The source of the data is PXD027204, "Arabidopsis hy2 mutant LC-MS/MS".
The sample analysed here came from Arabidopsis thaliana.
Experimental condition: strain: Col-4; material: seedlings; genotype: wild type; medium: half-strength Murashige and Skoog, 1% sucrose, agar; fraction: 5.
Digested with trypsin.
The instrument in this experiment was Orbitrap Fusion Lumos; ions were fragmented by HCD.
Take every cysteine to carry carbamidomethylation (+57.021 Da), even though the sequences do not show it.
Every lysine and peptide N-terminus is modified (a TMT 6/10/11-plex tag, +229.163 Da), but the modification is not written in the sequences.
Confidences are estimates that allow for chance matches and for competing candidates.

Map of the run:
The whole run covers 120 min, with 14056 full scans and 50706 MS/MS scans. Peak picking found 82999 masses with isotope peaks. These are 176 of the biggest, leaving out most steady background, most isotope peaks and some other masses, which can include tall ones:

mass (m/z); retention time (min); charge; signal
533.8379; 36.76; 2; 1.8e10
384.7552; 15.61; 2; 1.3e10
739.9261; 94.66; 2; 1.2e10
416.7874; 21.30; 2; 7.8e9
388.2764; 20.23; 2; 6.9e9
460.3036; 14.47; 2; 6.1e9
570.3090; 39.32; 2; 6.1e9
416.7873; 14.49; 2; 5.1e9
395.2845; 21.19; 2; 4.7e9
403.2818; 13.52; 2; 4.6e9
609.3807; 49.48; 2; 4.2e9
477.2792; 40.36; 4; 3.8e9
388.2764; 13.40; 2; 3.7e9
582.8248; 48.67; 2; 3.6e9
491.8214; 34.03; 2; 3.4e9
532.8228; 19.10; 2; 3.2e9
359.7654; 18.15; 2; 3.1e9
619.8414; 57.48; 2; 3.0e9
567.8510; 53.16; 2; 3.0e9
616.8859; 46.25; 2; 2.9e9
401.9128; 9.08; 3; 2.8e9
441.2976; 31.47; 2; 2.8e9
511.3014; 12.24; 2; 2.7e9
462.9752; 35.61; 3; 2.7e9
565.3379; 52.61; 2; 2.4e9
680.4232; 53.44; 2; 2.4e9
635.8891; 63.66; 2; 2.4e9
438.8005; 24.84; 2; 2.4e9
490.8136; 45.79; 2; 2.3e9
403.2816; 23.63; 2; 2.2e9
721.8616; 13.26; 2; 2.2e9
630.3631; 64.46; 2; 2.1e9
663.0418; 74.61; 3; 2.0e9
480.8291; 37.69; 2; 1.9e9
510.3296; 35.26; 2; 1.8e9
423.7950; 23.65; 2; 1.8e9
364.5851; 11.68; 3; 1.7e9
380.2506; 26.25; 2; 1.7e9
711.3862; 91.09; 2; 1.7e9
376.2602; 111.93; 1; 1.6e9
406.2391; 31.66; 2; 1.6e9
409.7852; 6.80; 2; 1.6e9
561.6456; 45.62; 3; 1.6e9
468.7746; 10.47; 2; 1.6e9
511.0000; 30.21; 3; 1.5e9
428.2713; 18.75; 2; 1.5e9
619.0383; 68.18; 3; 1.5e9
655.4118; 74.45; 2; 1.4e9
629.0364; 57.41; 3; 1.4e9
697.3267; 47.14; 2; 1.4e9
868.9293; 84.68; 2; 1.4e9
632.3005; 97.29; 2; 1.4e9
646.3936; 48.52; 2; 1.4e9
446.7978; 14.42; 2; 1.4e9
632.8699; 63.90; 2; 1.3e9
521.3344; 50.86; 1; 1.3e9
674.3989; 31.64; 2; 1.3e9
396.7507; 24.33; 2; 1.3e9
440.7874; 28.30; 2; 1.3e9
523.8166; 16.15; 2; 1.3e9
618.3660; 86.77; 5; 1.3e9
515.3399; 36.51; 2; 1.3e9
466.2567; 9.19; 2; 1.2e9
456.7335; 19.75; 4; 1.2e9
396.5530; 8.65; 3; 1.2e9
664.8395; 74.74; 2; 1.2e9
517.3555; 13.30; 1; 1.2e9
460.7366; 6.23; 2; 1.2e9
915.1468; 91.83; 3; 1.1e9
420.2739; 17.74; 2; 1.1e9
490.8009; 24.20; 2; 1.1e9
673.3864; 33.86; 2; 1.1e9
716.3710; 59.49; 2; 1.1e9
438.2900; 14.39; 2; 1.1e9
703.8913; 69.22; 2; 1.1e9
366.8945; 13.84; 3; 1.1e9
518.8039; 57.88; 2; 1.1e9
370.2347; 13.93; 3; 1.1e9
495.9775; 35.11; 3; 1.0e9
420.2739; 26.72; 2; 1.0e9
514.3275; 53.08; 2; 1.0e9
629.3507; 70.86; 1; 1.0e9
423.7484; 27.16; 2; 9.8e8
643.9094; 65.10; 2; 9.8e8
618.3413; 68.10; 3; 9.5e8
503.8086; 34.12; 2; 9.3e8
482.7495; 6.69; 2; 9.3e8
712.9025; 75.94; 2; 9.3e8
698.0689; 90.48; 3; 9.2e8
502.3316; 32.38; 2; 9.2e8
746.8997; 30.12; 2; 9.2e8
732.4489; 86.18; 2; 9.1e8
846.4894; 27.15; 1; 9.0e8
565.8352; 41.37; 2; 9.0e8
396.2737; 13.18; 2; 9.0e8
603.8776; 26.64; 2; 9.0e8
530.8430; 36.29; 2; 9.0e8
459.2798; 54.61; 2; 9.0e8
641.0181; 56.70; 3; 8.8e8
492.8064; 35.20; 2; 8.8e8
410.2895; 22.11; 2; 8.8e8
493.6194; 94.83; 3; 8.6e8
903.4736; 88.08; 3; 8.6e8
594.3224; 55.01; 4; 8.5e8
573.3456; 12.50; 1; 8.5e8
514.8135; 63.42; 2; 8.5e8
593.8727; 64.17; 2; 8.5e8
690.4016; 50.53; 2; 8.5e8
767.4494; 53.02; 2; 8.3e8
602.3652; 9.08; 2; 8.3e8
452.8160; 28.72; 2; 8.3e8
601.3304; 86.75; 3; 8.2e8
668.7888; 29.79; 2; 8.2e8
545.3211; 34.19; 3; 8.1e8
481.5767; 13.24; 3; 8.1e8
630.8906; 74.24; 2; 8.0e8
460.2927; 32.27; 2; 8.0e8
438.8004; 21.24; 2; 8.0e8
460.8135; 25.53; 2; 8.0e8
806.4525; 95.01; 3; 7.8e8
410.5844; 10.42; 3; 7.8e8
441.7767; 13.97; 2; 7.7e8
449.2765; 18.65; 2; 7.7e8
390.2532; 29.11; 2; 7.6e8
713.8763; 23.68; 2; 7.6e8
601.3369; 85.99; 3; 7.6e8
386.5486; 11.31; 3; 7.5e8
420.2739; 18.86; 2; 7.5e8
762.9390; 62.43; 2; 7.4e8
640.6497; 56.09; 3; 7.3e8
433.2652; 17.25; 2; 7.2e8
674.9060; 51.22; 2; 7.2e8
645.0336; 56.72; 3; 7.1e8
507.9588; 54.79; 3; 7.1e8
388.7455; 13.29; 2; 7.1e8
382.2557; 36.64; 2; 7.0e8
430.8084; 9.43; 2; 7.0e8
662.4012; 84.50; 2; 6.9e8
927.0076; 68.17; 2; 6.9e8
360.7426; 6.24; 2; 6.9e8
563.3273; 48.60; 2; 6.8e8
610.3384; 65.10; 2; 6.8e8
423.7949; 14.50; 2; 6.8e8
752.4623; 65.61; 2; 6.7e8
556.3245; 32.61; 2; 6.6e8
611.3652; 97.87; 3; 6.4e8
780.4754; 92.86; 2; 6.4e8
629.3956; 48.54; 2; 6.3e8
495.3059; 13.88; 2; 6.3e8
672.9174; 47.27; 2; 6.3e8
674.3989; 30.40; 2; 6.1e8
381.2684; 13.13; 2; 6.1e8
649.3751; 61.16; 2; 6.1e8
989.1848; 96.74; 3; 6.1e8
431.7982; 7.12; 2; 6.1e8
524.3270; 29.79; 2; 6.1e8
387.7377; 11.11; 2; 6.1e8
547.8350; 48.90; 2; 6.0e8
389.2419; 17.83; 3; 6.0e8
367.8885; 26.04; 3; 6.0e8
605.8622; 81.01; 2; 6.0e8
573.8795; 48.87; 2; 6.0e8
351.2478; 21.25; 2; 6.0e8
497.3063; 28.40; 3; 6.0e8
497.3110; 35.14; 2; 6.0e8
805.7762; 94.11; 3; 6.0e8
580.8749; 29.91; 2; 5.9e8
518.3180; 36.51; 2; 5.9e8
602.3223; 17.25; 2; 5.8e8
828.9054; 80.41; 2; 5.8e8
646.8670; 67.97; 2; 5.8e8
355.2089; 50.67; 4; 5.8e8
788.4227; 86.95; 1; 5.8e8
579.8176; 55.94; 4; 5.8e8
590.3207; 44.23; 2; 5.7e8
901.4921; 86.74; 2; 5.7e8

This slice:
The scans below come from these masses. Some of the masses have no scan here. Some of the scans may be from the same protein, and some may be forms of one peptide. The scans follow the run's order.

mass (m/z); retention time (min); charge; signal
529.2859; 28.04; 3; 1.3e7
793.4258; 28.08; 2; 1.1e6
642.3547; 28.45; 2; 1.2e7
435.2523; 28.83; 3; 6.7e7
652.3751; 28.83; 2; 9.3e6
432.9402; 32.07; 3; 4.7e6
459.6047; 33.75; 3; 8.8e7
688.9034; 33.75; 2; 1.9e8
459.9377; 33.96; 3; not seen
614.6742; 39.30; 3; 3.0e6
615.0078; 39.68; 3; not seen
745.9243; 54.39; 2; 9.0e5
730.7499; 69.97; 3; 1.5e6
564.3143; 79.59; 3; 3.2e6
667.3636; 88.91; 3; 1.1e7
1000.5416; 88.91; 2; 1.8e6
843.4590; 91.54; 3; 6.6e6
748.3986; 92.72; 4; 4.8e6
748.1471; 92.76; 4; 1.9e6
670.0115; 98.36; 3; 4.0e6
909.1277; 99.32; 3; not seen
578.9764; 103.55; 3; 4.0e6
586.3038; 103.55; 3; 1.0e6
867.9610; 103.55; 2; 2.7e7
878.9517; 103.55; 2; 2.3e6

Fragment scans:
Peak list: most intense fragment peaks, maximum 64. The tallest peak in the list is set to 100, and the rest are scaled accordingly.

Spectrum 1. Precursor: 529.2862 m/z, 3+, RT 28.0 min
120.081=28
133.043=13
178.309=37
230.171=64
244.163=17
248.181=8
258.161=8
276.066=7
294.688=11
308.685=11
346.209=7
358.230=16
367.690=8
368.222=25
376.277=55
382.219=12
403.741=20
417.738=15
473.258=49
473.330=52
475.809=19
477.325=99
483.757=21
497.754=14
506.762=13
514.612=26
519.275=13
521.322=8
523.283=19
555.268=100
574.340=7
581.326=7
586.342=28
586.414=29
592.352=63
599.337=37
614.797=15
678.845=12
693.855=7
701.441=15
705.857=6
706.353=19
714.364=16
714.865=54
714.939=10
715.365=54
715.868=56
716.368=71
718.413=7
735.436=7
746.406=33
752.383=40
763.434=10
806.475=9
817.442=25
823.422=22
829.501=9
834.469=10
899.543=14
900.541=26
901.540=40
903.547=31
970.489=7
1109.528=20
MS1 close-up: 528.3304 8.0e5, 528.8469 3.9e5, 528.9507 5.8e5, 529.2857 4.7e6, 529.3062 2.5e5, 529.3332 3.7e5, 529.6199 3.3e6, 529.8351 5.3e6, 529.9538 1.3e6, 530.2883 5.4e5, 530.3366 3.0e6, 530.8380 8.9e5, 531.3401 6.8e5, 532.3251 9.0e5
Assignment: RETFACDTK
ID confidence: high, 99%
Source protein: Probable beta-D-xylosidase 2 (BXL2, Q94KD8)
What each peak is: 555.268 (b7++), 477.325 (y2+), 230.171 (whole tag), 592.352 (y3+), 376.277 (y1+), 752.383 (y4+), 599.337 (b3-NH3+), 746.406 (b4-NH3+), 120.081 (immonium F), 817.442 (b5-NH3+), 823.422 (y5+), 1109.528 (b7+), 523.283 (prec-H2O+++), 417.738 (b5++), 497.754 (b6++), 133.043 (immonium C(cam)), 382.219 (b4++), 308.685 (b3++), 763.434 (b4+), 834.469 (b5+), 806.475 (a5+), 367.690 (y4-H2O++), 258.161 (b2++), 574.340 (y3-H2O+), 970.489 (y6+), 735.436 (a4+)

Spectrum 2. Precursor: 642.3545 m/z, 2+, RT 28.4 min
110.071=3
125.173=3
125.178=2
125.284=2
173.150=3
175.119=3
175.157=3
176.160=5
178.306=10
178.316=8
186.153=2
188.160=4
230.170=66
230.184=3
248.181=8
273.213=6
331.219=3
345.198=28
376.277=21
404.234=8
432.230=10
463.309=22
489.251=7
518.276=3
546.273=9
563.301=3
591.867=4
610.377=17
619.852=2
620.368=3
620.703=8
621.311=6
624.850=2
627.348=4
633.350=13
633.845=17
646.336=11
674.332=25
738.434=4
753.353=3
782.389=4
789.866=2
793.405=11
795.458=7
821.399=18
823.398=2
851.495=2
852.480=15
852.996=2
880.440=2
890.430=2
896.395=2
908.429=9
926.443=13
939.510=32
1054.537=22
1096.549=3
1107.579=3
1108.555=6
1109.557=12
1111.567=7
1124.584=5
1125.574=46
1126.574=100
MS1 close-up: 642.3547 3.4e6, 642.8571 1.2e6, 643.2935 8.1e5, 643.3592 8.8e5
Assignment: DSGGQFSK
ID confidence: high, 99%
Source protein: Elongation factor G-1, mitochondrial (MEFG1, Q9C641) (or a close relative)
What each peak is: 230.170 (whole tag), 939.510 (y7+), 345.198 (b1+), 674.332 (b5+), 463.309 (y2+), 376.277 (y1+), 821.399 (b6+), 610.377 (y3+), 633.845 (prec-NH3++), 852.480 (y6+), 633.350 (prec-H2O++), 793.405 (a6+), 646.336 (a5+), 432.230 (b2+), 908.429 (b7+), 546.273 (b4+), 404.234 (a2+), 795.458 (y5+), 489.251 (b3+), 738.434 (y4+), 518.276 (a4+), 890.430 (b7-H2O+), 880.440 (a7+)

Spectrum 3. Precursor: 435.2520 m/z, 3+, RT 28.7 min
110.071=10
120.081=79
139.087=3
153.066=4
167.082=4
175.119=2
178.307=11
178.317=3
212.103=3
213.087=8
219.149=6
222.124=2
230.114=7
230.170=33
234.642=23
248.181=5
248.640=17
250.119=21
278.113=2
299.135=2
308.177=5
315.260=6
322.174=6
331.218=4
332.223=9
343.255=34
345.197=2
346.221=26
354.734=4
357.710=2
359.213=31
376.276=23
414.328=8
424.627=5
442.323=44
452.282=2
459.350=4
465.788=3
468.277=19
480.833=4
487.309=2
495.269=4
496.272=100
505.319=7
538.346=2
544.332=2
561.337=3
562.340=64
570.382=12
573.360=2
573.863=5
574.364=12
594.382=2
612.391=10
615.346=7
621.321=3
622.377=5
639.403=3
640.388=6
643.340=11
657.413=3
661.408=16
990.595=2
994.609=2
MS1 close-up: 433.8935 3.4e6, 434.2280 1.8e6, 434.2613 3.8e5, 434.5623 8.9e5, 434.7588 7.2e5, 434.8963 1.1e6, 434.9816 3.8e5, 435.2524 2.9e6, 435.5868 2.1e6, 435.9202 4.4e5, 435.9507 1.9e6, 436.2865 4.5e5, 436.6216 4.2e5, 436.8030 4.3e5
Assignment: EHFVGEK
ID confidence: high, 99%
Source protein: 4-hydroxy-tetrahydrodipicolinate synthase 2, chloroplastic (DHDPS2, Q9FVC8)
What each peak is: 496.272 (b2+), 120.081 (immonium F), 562.340 (y3+), 230.170 (whole tag), 359.213 (b1+), 376.276 (y1+), 468.277 (a2+), 248.640 (b2++), 661.408 (y4+), 643.340 (b3+), 110.071 (immonium H), 615.346 (a3+), 505.319 (y2+), 322.174 (b3++), 331.218 (a1+), 544.332 (y3-H2O+), 487.309 (y2-H2O+)

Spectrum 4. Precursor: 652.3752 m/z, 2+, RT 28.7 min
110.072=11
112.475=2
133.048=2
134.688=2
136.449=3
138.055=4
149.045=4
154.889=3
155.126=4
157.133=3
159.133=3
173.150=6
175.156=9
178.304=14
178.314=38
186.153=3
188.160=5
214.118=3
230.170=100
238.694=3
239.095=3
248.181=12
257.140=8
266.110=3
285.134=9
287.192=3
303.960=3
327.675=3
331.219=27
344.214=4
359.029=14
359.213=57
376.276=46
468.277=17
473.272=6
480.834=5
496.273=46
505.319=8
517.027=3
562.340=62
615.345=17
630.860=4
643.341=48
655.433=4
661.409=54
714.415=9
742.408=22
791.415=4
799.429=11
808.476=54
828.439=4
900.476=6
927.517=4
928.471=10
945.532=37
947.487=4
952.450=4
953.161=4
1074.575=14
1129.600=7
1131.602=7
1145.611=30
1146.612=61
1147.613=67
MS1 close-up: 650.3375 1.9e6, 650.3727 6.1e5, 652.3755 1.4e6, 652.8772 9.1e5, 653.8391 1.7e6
The same neutral mass as scan 3, in a different charge state and at about the same time. Shared peaks include that scan's b1+, b2+, b3+, y1+, y2+, y3+ and y4+.
Assignment: EHFVGEK
ID confidence: high, 99%
Source protein: 4-hydroxy-tetrahydrodipicolinate synthase 2, chloroplastic (DHDPS2, Q9FVC8)
What each peak is: 230.170 (whole tag), 562.340 (y3+), 359.213 (b1+), 661.409 (y4+), 808.476 (y5+), 643.341 (b3+), 496.273 (b2+), 376.276 (y1+), 945.532 (y6+), 331.219 (a1+), 742.408 (b4+), 468.277 (a2+), 615.345 (a3+), 110.072 (immonium H), 799.429 (b5+), 928.471 (b6+), 285.134 (int(HF)), 714.415 (a4+), 505.319 (y2+), 257.140 (int(HF-CO)), 900.476 (a6+), 473.272 (y6++), 927.517 (y6-H2O+)

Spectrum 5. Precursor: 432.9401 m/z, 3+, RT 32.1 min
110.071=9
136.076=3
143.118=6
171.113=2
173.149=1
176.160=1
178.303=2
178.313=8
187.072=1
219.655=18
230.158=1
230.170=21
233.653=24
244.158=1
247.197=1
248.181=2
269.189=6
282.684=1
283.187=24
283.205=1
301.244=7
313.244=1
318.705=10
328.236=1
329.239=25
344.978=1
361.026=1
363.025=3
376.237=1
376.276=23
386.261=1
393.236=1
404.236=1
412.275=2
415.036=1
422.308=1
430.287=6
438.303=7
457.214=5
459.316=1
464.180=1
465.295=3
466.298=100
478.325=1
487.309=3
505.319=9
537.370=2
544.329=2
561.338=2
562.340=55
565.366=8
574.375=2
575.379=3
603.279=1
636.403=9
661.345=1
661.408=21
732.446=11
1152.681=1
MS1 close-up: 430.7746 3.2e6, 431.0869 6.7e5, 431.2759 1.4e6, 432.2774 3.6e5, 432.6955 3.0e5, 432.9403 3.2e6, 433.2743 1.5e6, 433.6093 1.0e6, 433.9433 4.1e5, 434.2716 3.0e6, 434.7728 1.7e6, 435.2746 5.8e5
Assignment: VHVAVGEK
ID confidence: high, 99%
Source protein: Probable beta-D-xylosidase 2 (BXL2, Q94KD8)
What each peak is: 466.298 (b2+), 562.340 (y3+), 329.239 (b1+), 283.187 (b3++), 233.653 (b2++), 376.276 (y1+), 230.170 (whole tag), 661.408 (y4+), 732.446 (y5+), 318.705 (b4++), 636.403 (b4+), 505.319 (y2+), 110.071 (immonium H), 565.366 (b3+), 438.303 (a2+), 301.244 (a1+), 143.118 (int(VA-CO)), 487.309 (y2-H2O+), 171.113 (int(VA)), 544.329 (y3-H2O+), 537.370 (a3+), 244.158 (y2-H2O++), 187.072 (int(GE))

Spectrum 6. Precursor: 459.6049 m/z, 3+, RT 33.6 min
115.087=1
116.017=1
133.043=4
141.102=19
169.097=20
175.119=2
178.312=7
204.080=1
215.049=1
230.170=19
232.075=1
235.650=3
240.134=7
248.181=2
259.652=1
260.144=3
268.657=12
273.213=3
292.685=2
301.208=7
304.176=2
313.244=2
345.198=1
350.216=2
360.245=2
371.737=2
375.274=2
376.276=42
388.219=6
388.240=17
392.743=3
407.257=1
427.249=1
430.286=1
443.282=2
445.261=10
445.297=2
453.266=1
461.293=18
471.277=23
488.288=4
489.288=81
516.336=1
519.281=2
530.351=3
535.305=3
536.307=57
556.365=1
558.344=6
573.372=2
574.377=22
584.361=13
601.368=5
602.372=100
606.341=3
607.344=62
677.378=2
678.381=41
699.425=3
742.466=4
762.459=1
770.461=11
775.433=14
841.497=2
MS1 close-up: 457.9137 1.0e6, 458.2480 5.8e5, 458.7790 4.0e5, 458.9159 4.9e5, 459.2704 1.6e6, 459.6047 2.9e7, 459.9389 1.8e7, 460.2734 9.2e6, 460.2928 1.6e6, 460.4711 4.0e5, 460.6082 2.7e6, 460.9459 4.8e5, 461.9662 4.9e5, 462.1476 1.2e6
Assignment: ASTLPAACK
ID confidence: high, 99%
Source protein: Non-specific lipid transfer protein GPI-anchored 31 (LTPG31, Q8VYI9)
What each peak is: 602.372 (b4+), 489.288 (b3+), 607.344 (y3+), 536.307 (y2+), 376.276 (y1+), 678.381 (y4+), 471.277 (b3-H2O+), 574.377 (a4+), 169.097 (int(PA)), 141.102 (int(PA-CO)), 230.170 (whole tag), 461.293 (a3+), 388.240 (b2+), 775.433 (y5+), 584.361 (b4-H2O+), 268.657 (y2++), 770.461 (b6+), 240.134 (int(PAA)), 301.208 (b1+), 388.219 (y5++), 133.043 (immonium C(cam)), 742.466 (a6+), 260.144 (y2-NH3++), 273.213 (a1+), 699.425 (b5+), 304.176 (y3++), 360.245 (a2+), 841.497 (b7+), 519.281 (y2-NH3+), 232.075 (int(AC)), 204.080 (int(AC-CO))

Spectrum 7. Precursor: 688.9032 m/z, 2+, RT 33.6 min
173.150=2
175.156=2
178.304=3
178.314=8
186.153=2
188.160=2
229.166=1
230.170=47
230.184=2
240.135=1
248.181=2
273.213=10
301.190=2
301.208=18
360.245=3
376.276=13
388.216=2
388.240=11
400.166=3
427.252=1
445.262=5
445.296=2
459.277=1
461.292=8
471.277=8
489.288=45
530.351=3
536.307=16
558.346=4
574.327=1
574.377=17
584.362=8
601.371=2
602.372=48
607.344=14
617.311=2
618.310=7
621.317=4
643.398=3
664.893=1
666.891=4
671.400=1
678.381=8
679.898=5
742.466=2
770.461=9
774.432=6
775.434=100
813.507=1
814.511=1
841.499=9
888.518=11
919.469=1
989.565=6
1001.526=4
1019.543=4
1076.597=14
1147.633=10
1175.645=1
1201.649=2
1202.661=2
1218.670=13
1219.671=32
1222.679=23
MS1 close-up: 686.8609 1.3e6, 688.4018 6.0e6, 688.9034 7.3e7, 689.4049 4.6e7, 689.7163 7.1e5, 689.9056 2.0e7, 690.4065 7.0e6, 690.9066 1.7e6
Same neutral mass as scan 6, in a different charge state and at about the same time. Shared peaks include scan 6's b4+, b6+, b7+, y1+, y2+, y3+, y4+ and y5+.
Assignment: ASTLPAACK
ID confidence: high, 99%
Source protein: Non-specific lipid transfer protein GPI-anchored 31 (LTPG31, Q8VYI9)
What each peak is: 775.434 (y5+), 602.372 (b4+), 230.170 (whole tag), 489.288 (b3+), 301.208 (b1+), 574.377 (a4+), 536.307 (y2+), 607.344 (y3+), 1076.597 (y8+), 376.276 (y1+), 388.240 (b2+), 888.518 (y6+), 273.213 (a1+), 841.499 (b7+), 770.461 (b6+), 584.362 (b4-H2O+), 471.277 (b3-H2O+), 461.292 (a3+), 678.381 (y4+), 989.565 (y7+), 679.898 (prec-H2O++), 1001.526 (b8+), 360.245 (a2+), 400.166 (int(PAAC)), 742.466 (a6+), 240.135 (int(PAA)), 814.511 (a7+ iso1), 813.507 (a7+)

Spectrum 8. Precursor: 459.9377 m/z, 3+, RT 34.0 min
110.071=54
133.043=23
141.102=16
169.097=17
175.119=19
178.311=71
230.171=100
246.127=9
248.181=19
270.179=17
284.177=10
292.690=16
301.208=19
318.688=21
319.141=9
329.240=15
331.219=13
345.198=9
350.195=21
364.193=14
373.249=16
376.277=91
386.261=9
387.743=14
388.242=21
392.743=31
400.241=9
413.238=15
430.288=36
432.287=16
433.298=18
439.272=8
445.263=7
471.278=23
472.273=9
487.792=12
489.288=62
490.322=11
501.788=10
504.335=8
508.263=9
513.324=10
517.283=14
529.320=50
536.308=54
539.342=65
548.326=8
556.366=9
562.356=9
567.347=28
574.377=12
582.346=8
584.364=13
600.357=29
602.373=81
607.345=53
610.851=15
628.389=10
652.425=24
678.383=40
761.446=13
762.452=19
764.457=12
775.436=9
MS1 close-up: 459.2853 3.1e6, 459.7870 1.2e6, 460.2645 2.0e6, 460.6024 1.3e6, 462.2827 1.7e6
Assignment: ASTLPAACK picked at isotope +1
ID confidence: high, 99%
Source protein: Non-specific lipid transfer protein GPI-anchored 31 (LTPG31, Q8VYI9)
What each peak is: 230.171 (whole tag), 376.277 (y1+), 602.373 (b4+), 489.288 (b3+), 536.308 (y2+), 607.345 (y3+), 678.383 (y4+), 471.278 (b3-H2O+), 133.043 (immonium C(cam)), 388.242 (b2+), 301.208 (b1+), 584.364 (b4-H2O+), 574.377 (a4+), 775.436 (y5+)

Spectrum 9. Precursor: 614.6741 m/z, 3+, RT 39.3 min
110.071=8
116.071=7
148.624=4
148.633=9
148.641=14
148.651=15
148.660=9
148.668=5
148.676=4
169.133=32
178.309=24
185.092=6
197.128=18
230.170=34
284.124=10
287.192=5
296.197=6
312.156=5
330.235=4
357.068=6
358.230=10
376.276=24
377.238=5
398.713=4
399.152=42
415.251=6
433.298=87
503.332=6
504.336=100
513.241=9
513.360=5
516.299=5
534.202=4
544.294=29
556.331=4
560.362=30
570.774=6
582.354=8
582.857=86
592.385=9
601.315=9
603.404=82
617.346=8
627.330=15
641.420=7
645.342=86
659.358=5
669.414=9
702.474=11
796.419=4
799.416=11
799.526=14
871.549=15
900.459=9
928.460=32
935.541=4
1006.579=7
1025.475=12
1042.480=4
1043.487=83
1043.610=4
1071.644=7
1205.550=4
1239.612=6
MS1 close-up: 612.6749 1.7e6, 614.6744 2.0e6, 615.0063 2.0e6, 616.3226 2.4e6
Assignment: GQETPGEDPVVAGK
ID confidence: high, 99%
Source protein: Probable beta-D-xylosidase 2 (BXL2, Q94KD8)
What each peak is: 504.336 (y3+), 433.298 (y2+), 645.342 (b4+), 1043.487 (b8+), 603.404 (y4+), 399.152 (int(PGED)), 230.170 (whole tag), 169.133 (int(PV-CO)), 928.460 (b7+), 544.294 (b3+), 376.276 (y1+), 197.128 (int(PV)), 627.330 (b4-H2O+), 799.526 (y6+), 1025.475 (b8-H2O+), 799.416 (b6+), 702.474 (y5+), 284.124 (int(PGE)), 900.459 (a7+), 617.346 (a4+), 296.197 (int(PVV)), 1239.612 (b10+), 415.251 (b2+), 516.299 (a3+), 287.192 (b1+), 312.156 (int(DPV))

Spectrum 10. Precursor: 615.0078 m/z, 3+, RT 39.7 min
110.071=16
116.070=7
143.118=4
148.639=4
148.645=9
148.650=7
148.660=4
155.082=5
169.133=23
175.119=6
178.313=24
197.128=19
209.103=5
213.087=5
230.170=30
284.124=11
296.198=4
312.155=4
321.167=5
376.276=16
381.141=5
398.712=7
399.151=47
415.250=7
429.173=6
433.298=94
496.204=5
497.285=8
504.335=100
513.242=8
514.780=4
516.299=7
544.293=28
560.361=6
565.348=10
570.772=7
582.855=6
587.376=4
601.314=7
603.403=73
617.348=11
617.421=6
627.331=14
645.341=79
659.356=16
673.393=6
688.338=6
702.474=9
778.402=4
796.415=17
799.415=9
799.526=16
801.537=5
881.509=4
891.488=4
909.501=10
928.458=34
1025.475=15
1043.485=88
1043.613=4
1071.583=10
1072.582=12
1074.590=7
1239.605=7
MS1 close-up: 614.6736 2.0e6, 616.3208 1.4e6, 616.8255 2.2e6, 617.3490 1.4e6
Assignment: GQETPGEDPVVAGK picked at isotope +1
ID confidence: high, 99%
Source protein: Probable beta-D-xylosidase 2 (BXL2, Q94KD8)
What each peak is: 504.335 (y3+), 433.298 (y2+), 1043.485 (b8+), 645.341 (b4+), 603.403 (y4+), 399.151 (int(PGED)), 928.458 (b7+), 230.170 (whole tag), 544.293 (b3+), 169.133 (int(PV-CO)), 197.128 (int(PV)), 376.276 (y1+), 799.526 (y6+), 1025.475 (b8-H2O+), 627.331 (b4-H2O+), 617.348 (a4+), 284.124 (int(PGE)), 702.474 (y5+), 799.415 (b6+), 415.250 (b2+), 516.299 (a3+), 1239.605 (b10+), 496.204 (int(PGEDP)), 213.087 (int(DP)), 155.082 (int(PG)), 296.198 (int(PVV)), 312.155 (int(DPV))

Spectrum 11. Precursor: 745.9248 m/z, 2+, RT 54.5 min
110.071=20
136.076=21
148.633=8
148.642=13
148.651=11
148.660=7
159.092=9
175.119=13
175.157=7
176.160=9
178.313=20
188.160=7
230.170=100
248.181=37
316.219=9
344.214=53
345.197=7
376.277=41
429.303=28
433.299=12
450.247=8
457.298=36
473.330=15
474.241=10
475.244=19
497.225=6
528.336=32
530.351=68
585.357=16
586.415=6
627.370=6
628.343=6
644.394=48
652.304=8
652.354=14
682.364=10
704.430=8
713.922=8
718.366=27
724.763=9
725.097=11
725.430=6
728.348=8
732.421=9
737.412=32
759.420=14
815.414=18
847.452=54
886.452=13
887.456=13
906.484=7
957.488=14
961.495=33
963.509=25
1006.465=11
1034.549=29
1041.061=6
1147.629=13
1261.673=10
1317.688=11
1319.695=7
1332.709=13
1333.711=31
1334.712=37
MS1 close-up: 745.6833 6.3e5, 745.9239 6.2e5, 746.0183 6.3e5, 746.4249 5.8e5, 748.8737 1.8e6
Assignment: NIAGFDNPGK
ID confidence: high, 99%
Source protein: DNA topoisomerase 6 subunit B (TOP6B, Q9C5V6)
What each peak is: 230.170 (whole tag), 530.351 (y3+), 847.452 (b6+), 344.214 (b1+), 644.394 (y4+), 376.277 (y1+), 457.298 (b2+), 961.495 (b7+), 737.412 (prec-NH3++), 528.336 (b3+), 1034.549 (y8+), 429.303 (a2+), 963.509 (y7+), 585.357 (b4+), 759.420 (y5+), 1147.629 (y9+), 433.299 (y2+), 316.219 (a1+), 732.421 (b5+), 704.430 (a5+), 906.484 (y6+), 627.370 (y4-NH3+)

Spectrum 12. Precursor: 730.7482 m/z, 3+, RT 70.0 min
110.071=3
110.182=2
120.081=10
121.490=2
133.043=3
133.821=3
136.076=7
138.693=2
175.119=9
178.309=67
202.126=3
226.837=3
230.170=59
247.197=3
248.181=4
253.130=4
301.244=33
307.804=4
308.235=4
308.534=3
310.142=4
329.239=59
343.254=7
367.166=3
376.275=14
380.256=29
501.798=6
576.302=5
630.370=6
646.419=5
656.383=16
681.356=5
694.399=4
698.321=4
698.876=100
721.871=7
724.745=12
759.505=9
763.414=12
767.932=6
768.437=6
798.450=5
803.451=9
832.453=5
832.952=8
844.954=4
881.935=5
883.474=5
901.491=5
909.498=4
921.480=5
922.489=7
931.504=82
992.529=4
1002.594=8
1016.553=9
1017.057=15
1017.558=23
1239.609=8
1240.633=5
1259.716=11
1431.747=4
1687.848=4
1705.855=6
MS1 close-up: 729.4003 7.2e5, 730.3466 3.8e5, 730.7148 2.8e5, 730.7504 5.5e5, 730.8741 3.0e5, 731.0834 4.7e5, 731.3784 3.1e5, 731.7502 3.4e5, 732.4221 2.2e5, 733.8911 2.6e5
Assignment: VPTEFQGTVAGDINKR
ID confidence: high, 99%
Source protein: Elongation factor G-1, mitochondrial (MEFG1, Q9C641) (or a close relative)
What each peak is: 931.504 (b6+), 329.239 (b1+), 230.170 (whole tag), 301.244 (a1+), 380.256 (y4++), 656.383 (b4+), 724.745 (prec-H2O+++), 1259.716 (y10+), 120.081 (immonium F), 803.451 (b5+), 175.119 (y1+), 759.505 (y4+), 1002.594 (y7+), 832.952 (y13++ iso1), 922.489 (y15-H2O++), 630.370 (y10++), 768.437 (y12++ iso1), 501.798 (y7++), 767.932 (y12++), 646.419 (y3+), 832.453 (y13++), 1431.747 (b12+), 694.399 (y11++)

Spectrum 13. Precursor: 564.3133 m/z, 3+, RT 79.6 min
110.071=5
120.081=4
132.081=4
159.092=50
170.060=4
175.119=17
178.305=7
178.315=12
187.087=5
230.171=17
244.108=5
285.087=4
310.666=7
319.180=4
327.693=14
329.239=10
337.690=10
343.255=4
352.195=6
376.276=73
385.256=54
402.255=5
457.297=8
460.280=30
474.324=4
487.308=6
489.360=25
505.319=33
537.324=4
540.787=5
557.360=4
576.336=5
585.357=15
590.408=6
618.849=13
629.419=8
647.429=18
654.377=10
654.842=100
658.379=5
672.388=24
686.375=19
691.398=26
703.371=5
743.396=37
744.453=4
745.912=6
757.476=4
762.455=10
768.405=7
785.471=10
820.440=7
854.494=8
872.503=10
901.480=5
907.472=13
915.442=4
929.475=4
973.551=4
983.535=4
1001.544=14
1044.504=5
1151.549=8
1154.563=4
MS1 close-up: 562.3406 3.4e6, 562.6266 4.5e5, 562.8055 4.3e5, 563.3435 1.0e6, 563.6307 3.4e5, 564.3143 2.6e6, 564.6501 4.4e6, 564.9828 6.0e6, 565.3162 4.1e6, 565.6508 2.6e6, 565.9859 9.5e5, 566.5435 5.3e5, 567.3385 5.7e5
Assignment: VMPEGWDGTIK
ID confidence: high, 99%
Source protein: Small ribosomal subunit protein mS75 (GCD1, Q9LVA9)
What each peak is: 376.276 (y1+), 159.092 (immonium W), 743.396 (b5+), 460.280 (b2+), 489.360 (y2+), 686.375 (b4+), 647.429 (y4+), 230.171 (whole tag), 762.455 (y5+), 329.239 (b1+), 629.419 (y4-H2O+), 590.408 (y3+), 901.480 (a6+), 658.379 (a4+), 1044.504 (b7+), 929.475 (b6+)
Probably mixed in: LNQSLSEWEK, 3+, precursor 564.65. Ions: 457.297 (b2+), 505.319 (y2+), 585.357 (b3+), 672.388 (b4+), 691.398 (y3+), 785.471 (b5+), 820.440 (y4+), 872.503 (b6+), 907.472 (y5+), 1001.544 (b7+)

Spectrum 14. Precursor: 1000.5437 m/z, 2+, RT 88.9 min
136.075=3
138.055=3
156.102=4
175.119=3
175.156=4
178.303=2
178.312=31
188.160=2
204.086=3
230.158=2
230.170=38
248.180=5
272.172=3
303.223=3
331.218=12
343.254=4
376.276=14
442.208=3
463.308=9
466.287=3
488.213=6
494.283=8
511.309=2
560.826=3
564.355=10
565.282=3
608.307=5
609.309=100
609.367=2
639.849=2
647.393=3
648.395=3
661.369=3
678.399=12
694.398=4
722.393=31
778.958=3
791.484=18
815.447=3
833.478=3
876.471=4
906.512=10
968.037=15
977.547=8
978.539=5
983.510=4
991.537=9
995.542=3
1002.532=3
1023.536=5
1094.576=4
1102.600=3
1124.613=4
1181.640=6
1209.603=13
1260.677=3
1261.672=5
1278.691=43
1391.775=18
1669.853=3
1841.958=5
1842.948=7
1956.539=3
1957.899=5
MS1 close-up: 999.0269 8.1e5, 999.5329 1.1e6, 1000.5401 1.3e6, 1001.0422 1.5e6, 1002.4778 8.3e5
Assignment: TYDLPGFADINTSK
ID confidence: high, 99%
Source protein: Peptidyl-prolyl cis-trans isomerase CYP21-4 (CYP21-4, Q9C835)
What each peak is: 609.309 (b3+), 1278.691 (y10+), 230.170 (whole tag), 722.393 (b4+), 1391.775 (y11+), 791.484 (y5+), 376.276 (y1+), 1209.603 (b9+), 678.399 (y4+), 331.218 (b1+), 906.512 (y6+), 564.355 (y3+), 991.537 (prec-H2O++), 463.308 (y2+), 494.283 (b2+), 977.547 (y7+), 1181.640 (y9+), 488.213 (int(PGFAD)), 1261.672 (y10-NH3+), 1023.536 (b7+), 1124.613 (y8+), 876.471 (b6+), 694.398 (a4+), 1094.576 (b8+), 1669.853 (y13+), 995.542 (a7+), 1260.677 (y10-H2O+), 466.287 (a2+), 303.223 (a1+), 661.369 (y4-NH3+), 136.075 (immonium Y), 639.849 (y10++)

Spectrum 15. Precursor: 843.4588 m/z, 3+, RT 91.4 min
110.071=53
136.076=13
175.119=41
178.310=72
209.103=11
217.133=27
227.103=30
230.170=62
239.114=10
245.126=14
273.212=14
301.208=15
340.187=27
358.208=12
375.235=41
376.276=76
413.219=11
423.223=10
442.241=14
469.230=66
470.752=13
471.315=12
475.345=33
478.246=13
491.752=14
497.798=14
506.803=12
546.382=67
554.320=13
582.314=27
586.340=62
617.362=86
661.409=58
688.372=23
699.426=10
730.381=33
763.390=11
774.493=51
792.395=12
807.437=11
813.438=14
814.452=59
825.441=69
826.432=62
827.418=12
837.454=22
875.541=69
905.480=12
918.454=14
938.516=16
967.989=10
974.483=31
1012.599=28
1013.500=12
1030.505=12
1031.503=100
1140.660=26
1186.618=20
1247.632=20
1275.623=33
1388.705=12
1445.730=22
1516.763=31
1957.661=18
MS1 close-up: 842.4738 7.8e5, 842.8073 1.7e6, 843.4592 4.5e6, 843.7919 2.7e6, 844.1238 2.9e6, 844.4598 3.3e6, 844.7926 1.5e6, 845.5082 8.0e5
Assignment: AGLDLDCGPFLGAHTIDAVK
ID confidence: high, 99%
Source protein: Probable beta-D-xylosidase 2 (BXL2, Q94KD8)
What each peak is: 1031.503 (b8+), 376.276 (y1+), 875.541 (y6+), 546.382 (y3+), 586.340 (b4+), 230.170 (whole tag), 814.452 (b6+), 661.409 (y4+), 110.071 (immonium H), 774.493 (y5+), 475.345 (y2+), 1275.623 (b10+), 1516.763 (b13+), 974.483 (b7+), 1012.599 (y7+), 1140.660 (y9+), 837.454 (prec-H2O+++), 1445.730 (b12+), 1247.632 (a10+), 301.208 (b1+), 497.798 (y7-H2O++), 273.212 (a1+), 1388.705 (b11+), 1013.500 (b8-H2O+), 827.418 (b14++), 471.315 (b3+), 506.803 (y7++), 209.103 (int(AH)), 699.426 (b5+), 239.114 (int(HT))
Probably mixed in: LTEDHIPM[+15.9949]LTEVLGDEDK, 3+, precursor 843.78. Ions: 688.372 (b4+), 792.395 (y5+), 905.480 (y6+), 938.516 (b6+)

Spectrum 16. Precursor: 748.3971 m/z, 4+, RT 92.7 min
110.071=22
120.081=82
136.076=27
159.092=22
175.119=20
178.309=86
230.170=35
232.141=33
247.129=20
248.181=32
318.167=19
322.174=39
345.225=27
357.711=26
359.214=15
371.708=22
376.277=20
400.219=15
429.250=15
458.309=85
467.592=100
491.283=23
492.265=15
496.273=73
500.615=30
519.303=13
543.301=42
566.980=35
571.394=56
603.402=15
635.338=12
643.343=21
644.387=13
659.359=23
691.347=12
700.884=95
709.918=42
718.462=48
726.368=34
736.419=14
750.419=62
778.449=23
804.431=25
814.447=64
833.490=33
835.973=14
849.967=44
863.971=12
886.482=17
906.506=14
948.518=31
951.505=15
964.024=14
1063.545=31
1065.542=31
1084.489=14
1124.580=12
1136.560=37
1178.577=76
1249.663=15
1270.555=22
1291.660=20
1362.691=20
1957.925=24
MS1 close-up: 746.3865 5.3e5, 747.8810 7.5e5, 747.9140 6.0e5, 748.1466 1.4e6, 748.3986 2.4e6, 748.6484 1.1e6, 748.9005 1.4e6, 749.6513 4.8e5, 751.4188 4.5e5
Assignment: EHFVGEKDVQALDDDDFILIGR picked at isotope +1
ID confidence: high, 99%
Source protein: 4-hydroxy-tetrahydrodipicolinate synthase 2, chloroplastic (DHDPS2, Q9FVC8)
What each peak is: 467.592 (b8+++), 700.884 (b8++), 458.309 (y4+), 120.081 (immonium F), 1178.577 (y10+), 496.273 (b2+), 814.447 (b10++), 750.419 (b9++), 571.394 (y5+), 718.462 (y6+), 849.967 (b11++), 543.301 (b10+++), 322.174 (b3++), 1136.560 (b16++), 566.980 (b11+++), 230.170 (whole tag), 232.141 (y2+), 833.490 (y7+), 948.518 (y8+), 1063.545 (y9+), 500.615 (b9+++), 345.225 (y3+), 659.359 (int(GEKD)), 110.071 (immonium H), 371.708 (b4++), 643.343 (b3+), 175.119 (y1+), 1362.691 (y12+), 1291.660 (y11+), 400.219 (b5++), 429.250 (b7+++), 359.214 (b1+), 906.506 (b12++), 964.024 (b13++), 1124.580 (y18++)

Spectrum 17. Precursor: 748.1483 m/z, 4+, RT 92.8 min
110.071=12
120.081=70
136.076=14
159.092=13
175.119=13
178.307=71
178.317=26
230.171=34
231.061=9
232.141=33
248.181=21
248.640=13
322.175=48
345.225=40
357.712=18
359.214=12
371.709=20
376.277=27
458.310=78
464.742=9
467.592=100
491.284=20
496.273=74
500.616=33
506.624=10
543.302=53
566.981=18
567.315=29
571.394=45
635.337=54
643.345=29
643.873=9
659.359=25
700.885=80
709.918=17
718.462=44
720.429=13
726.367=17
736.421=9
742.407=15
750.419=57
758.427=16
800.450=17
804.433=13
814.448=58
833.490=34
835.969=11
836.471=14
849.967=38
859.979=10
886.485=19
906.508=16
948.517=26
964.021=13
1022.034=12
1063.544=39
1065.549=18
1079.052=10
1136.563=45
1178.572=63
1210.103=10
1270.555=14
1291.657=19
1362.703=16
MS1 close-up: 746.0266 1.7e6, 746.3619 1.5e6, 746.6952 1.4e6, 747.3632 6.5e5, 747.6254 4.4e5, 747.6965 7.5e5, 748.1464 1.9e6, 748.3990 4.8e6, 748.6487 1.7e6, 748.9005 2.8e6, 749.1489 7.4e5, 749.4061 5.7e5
Compared with scan 4, the neutral mass is about 1685.83 Da heavier. Recurring here: scan 4's b1+, b2+, b3+ and b4+.
Assignment: EHFVGEKDVQALDDDDFILIGR
ID confidence: high, 99%
Source protein: 4-hydroxy-tetrahydrodipicolinate synthase 2, chloroplastic (DHDPS2, Q9FVC8)
What each peak is: 467.592 (b8+++), 700.885 (b8++), 458.310 (y4+), 496.273 (b2+), 120.081 (immonium F), 1178.572 (y10+), 814.448 (b10++), 750.419 (b9++), 543.302 (b10+++), 322.175 (b3++), 1136.563 (b16++), 571.394 (y5+), 718.462 (y6+), 345.225 (y3+), 1063.544 (y9+), 849.967 (b11++), 833.490 (y7+), 230.171 (whole tag), 500.616 (b9+++), 232.141 (y2+), 567.315 (b11+++ iso1), 643.345 (b3+), 948.517 (y8+), 659.359 (int(GEKD)), 371.709 (b4++), 1291.657 (y11+), 566.981 (b11+++), 1362.703 (y12+), 906.508 (b12++), 742.407 (b4+), 175.119 (y1+), 248.640 (b2++), 964.021 (b13++), 110.071 (immonium H), 359.214 (b1+), 1210.103 (b17++), 1079.052 (b15++), 464.742 (b6++), 231.061 (int(DD))

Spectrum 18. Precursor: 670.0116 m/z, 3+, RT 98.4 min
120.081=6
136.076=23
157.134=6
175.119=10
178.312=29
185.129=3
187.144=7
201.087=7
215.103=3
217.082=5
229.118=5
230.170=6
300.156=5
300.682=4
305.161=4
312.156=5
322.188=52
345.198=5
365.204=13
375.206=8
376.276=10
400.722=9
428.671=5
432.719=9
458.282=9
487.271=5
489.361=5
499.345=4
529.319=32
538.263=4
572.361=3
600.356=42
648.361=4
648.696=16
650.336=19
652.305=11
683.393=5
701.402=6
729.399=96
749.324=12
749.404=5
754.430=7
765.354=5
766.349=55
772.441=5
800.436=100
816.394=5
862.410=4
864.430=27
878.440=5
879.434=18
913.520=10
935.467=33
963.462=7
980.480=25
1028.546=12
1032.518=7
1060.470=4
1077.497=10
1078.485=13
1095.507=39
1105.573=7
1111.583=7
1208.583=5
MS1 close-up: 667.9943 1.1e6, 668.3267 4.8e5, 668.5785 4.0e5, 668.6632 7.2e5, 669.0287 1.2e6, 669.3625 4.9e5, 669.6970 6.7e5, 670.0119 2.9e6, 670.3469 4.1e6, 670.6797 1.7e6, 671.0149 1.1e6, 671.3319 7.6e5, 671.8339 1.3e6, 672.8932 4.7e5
Assignment: DLAAEAIDTLNNTDFR
ID confidence: high, 99%
Source protein: RRM domain-containing protein (C24_LOCUS15513, A0A5S9XK88)
What each peak is: 800.436 (b6+), 729.399 (b5+), 766.349 (y6+), 322.188 (y2+), 600.356 (b4+), 1095.507 (y9+), 529.319 (b3+), 980.480 (y8+), 879.434 (y7+), 1078.485 (y9-NH3+), 1028.546 (b8+), 749.324 (y6-NH3+), 652.305 (y5+), 1077.497 (y9-H2O+), 913.520 (b7+), 175.119 (y1+), 458.282 (b2+), 201.087 (int(AE)), 963.462 (y8-NH3+), 1111.583 (b9-H2O+), 157.134 (int(LA-CO)), 120.081 (immonium F), 230.170 (whole tag), 701.402 (a5+), 217.082 (int(DT)), 300.156 (int(AID)), 345.198 (b1+), 1208.583 (y10+), 229.118 (int(ID)), 772.441 (a6+), 538.263 (y4+), 305.161 (y2-NH3+), 862.410 (y7-NH3+), 572.361 (a4+), 185.129 (int(LA))
Probably mixed in: IDGPAAYDVLANFEER, 3+, precursor 670.34. Ions: 683.393 (b5+), 754.430 (b6+), 765.354 (y6+), 878.440 (y7+), 1032.518 (b8+)

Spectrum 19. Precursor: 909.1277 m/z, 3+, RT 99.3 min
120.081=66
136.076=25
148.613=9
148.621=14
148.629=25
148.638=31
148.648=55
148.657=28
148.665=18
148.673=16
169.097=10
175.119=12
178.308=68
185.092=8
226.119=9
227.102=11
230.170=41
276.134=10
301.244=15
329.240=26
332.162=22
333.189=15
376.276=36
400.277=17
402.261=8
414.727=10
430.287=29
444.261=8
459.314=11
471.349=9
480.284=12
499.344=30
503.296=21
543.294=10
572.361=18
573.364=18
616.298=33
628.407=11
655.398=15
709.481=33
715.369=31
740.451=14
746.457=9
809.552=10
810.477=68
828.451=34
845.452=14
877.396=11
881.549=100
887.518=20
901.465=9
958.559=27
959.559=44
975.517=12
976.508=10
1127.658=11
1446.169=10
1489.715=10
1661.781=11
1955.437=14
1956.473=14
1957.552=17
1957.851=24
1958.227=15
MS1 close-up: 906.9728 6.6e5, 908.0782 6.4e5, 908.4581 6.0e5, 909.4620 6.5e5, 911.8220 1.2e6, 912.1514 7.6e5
Assignment: no confident match

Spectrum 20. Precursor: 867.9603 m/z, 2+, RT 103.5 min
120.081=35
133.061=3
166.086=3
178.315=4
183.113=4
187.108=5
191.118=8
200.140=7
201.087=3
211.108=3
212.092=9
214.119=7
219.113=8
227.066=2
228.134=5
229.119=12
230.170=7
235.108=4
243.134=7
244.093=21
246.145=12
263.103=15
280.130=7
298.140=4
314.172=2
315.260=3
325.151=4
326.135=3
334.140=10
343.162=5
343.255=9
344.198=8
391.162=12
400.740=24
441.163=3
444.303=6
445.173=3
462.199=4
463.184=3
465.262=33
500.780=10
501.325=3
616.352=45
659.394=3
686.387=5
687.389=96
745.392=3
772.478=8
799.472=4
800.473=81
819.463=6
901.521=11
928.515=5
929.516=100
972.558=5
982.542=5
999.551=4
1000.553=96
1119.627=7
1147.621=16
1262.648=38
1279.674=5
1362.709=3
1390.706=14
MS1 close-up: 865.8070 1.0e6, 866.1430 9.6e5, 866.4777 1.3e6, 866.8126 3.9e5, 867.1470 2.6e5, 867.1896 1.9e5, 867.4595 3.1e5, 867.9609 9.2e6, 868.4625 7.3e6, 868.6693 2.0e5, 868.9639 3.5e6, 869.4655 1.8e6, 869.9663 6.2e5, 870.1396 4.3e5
Assignment: LTGDALEAFDQVNI
ID confidence: high, 99%
Source protein: GCN5-related N-acetyltransferase 8 (GNAT8, Q9ZV06)
What each peak is: 929.516 (b7+), 1000.553 (b8+), 687.389 (b5+), 800.473 (b6+), 616.352 (b4+), 1262.648 (b10+), 120.081 (immonium F), 244.093 (int(DQ)), 1147.621 (b9+), 263.103 (int(FD)), 1390.706 (b11+), 229.119 (y2-NH3+), 391.162 (int(FDQ)), 246.145 (y2+), 901.521 (a7+), 334.140 (int(AFD)), 343.255 (b1+), 772.478 (a6+), 219.113 (int(AF)), 191.118 (int(AF-CO)), 214.119 (int(VN)), 1119.627 (a9+), 243.134 (int(LE)), 230.170 (whole tag), 444.303 (b2+), 972.558 (a8+), 982.542 (b8-H2O+), 343.162 (int(DQV)), 228.134 (y2-H2O+), 235.108 (int(FD-CO)), 462.199 (int(AFDQ)), 315.260 (a1+), 659.394 (a5+), 1362.709 (a11+), 501.325 (b3+), 201.087 (int(EA)), 463.184 (int(EAFD)), 314.172 (int(ALE))

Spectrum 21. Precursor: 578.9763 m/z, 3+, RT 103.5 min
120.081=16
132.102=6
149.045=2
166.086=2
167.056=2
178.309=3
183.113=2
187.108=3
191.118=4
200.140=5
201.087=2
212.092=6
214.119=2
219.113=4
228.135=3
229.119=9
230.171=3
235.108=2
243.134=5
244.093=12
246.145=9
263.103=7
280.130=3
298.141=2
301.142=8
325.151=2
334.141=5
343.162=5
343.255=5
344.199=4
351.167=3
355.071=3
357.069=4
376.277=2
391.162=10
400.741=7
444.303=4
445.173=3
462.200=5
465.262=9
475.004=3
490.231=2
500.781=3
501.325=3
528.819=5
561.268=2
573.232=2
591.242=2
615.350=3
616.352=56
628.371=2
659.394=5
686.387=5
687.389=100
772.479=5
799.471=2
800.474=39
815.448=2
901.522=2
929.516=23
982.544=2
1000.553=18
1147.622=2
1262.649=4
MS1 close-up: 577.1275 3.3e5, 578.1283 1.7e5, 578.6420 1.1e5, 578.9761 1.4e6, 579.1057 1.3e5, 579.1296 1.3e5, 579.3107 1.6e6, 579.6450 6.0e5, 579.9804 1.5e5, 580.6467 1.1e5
Same neutral mass as scan 20, in a different charge state and at about the same time. Recurring here: that scan's b4+, b5+, b6+, b7+, b8+, b9+, b10+ and y2+.
Assignment: LTGDALEAFDQVNI
ID confidence: high, 99%
Source protein: GCN5-related N-acetyltransferase 8 (GNAT8, Q9ZV06)
What each peak is: 687.389 (b5+), 616.352 (b4+), 800.474 (b6+), 929.516 (b7+), 1000.553 (b8+), 120.081 (immonium F), 244.093 (int(DQ)), 391.162 (int(FDQ)), 246.145 (y2+), 229.119 (y2-NH3+), 263.103 (int(FD)), 132.102 (y1+), 772.479 (a6+), 659.394 (a5+), 343.255 (b1+), 462.200 (int(AFDQ)), 334.141 (int(AFD)), 343.162 (int(DQV)), 243.134 (int(LE)), 219.113 (int(AF)), 1262.649 (b10+), 191.118 (int(AF-CO)), 444.303 (b2+), 230.171 (whole tag), 228.135 (y2-H2O+), 501.325 (b3+), 490.231 (int(FDQV)), 214.119 (int(VN)), 901.522 (a7+), 1147.622 (b9+), 201.087 (int(EA)), 235.108 (int(FD-CO)), 982.544 (b8-H2O+)

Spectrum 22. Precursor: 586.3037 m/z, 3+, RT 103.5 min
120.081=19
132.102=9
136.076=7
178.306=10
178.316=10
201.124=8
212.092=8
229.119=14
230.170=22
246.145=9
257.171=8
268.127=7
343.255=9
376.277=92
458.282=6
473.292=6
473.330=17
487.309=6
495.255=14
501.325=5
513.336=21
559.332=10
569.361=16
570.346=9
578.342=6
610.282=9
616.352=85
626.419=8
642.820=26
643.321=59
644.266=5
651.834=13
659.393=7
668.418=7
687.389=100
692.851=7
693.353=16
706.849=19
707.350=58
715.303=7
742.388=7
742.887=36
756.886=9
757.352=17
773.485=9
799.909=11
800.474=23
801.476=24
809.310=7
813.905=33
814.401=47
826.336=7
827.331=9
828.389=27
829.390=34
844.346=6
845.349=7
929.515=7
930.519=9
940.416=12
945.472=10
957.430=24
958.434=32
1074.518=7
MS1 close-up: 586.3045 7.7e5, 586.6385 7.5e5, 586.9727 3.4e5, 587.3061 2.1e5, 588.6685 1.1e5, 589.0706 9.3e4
Against scan 21, the neutral mass is about 21.98 Da heavier. Shared peaks include scan 21's b1+, b3+, b4+, b5+, b6+, b7+, y1+ and y2+.
Assignment: LTGDALEAFDQVNI plus a sodium ion in place of a proton (+21.982 Da), site not determined
ID confidence: fairly high, 90%
Source protein: GCN5-related N-acetyltransferase 8 (GNAT8, Q9ZV06)
What each peak is: 687.389 (b5+), 616.352 (b4+), 828.389 (y7+), 957.430 (y8+), 801.476 (b6+ iso1), 800.474 (b6+), 230.170 (whole tag), 120.081 (immonium F), 473.330 (a3+), 757.352 (y6+), 229.119 (y2-NH3+), 132.102 (y1+), 610.282 (y5+), 246.145 (y2+), 343.255 (b1+), 929.515 (b7+), 659.393 (a5+), 501.325 (b3+)

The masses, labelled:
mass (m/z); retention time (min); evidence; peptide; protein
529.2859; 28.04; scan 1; RETFACDTK; BXL2
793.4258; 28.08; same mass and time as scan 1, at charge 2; RETFACDTK; BXL2
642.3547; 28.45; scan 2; DSGGQFSK; MEFG1 (or a close relative)
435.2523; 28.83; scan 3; EHFVGEK; DHDPS2
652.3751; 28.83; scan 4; EHFVGEK; DHDPS2
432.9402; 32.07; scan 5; VHVAVGEK; BXL2
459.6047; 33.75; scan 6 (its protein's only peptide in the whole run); ASTLPAACK; LTPG31 (rests on one peptide)
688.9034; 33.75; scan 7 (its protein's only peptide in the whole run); ASTLPAACK; LTPG31 (rests on one peptide)
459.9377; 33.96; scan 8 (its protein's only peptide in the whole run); ASTLPAACK picked at isotope +1; LTPG31 (rests on one peptide)
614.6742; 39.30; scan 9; GQETPGEDPVVAGK; BXL2
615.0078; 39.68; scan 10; GQETPGEDPVVAGK picked at isotope +1; BXL2
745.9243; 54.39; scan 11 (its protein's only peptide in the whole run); NIAGFDNPGK; TOP6B (rests on one peptide)
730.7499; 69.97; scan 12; VPTEFQGTVAGDINKR; MEFG1 (or a close relative)
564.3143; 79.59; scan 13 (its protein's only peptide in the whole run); VMPEGWDGTIK; GCD1 (rests on one peptide)
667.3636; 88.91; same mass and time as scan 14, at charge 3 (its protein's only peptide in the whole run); TYDLPGFADINTSK; CYP21-4 (rests on one peptide)
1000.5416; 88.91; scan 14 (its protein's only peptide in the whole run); TYDLPGFADINTSK; CYP21-4 (rests on one peptide)
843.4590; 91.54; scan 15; AGLDLDCGPFLGAHTIDAVK; BXL2
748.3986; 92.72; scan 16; EHFVGEKDVQALDDDDFILIGR picked at isotope +1; DHDPS2
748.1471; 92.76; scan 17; EHFVGEKDVQALDDDDFILIGR; DHDPS2
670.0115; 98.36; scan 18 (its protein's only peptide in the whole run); DLAAEAIDTLNNTDFR; RRM domain-containing protein (A0A5S9XK88) (rests on one peptide)
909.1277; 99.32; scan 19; unknown; -
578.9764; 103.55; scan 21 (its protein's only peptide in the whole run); LTGDALEAFDQVNI; GNAT8 (rests on one peptide)
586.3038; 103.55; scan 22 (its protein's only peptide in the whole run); LTGDALEAFDQVNI, carrying a sodium ion in place of a proton (+21.982 Da) at an undetermined site; GNAT8 (rests on one peptide)
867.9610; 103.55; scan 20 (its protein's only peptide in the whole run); LTGDALEAFDQVNI; GNAT8 (rests on one peptide)
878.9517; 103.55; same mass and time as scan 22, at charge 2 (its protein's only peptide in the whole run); LTGDALEAFDQVNI with a sodium ion in place of a proton (+21.982 Da); the site is not settled; GNAT8 (rests on one peptide)

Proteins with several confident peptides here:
- Scans 1, 5, 9, 10 and 15: 4 peptides of Probable beta-D-xylosidase 2 (BXL2, Q94KD8). These scans cover residues 27-35, 170-183, 317-336 and 709-716 of its 768 residues.
- Scans 2 and 12: 2 peptides of Elongation factor G-1, mitochondrial (MEFG1, Q9C641). These scans cover residues 473-480 and 668-683 of its 754 residues. Each could also come from a close relative.
- Scans 3, 4, 16 and 17: 2 peptides of 4-hydroxy-tetrahydrodipicolinate synthase 2, chloroplastic (DHDPS2, Q9FVC8). These scans cover residues 343-364 of its 365 residues.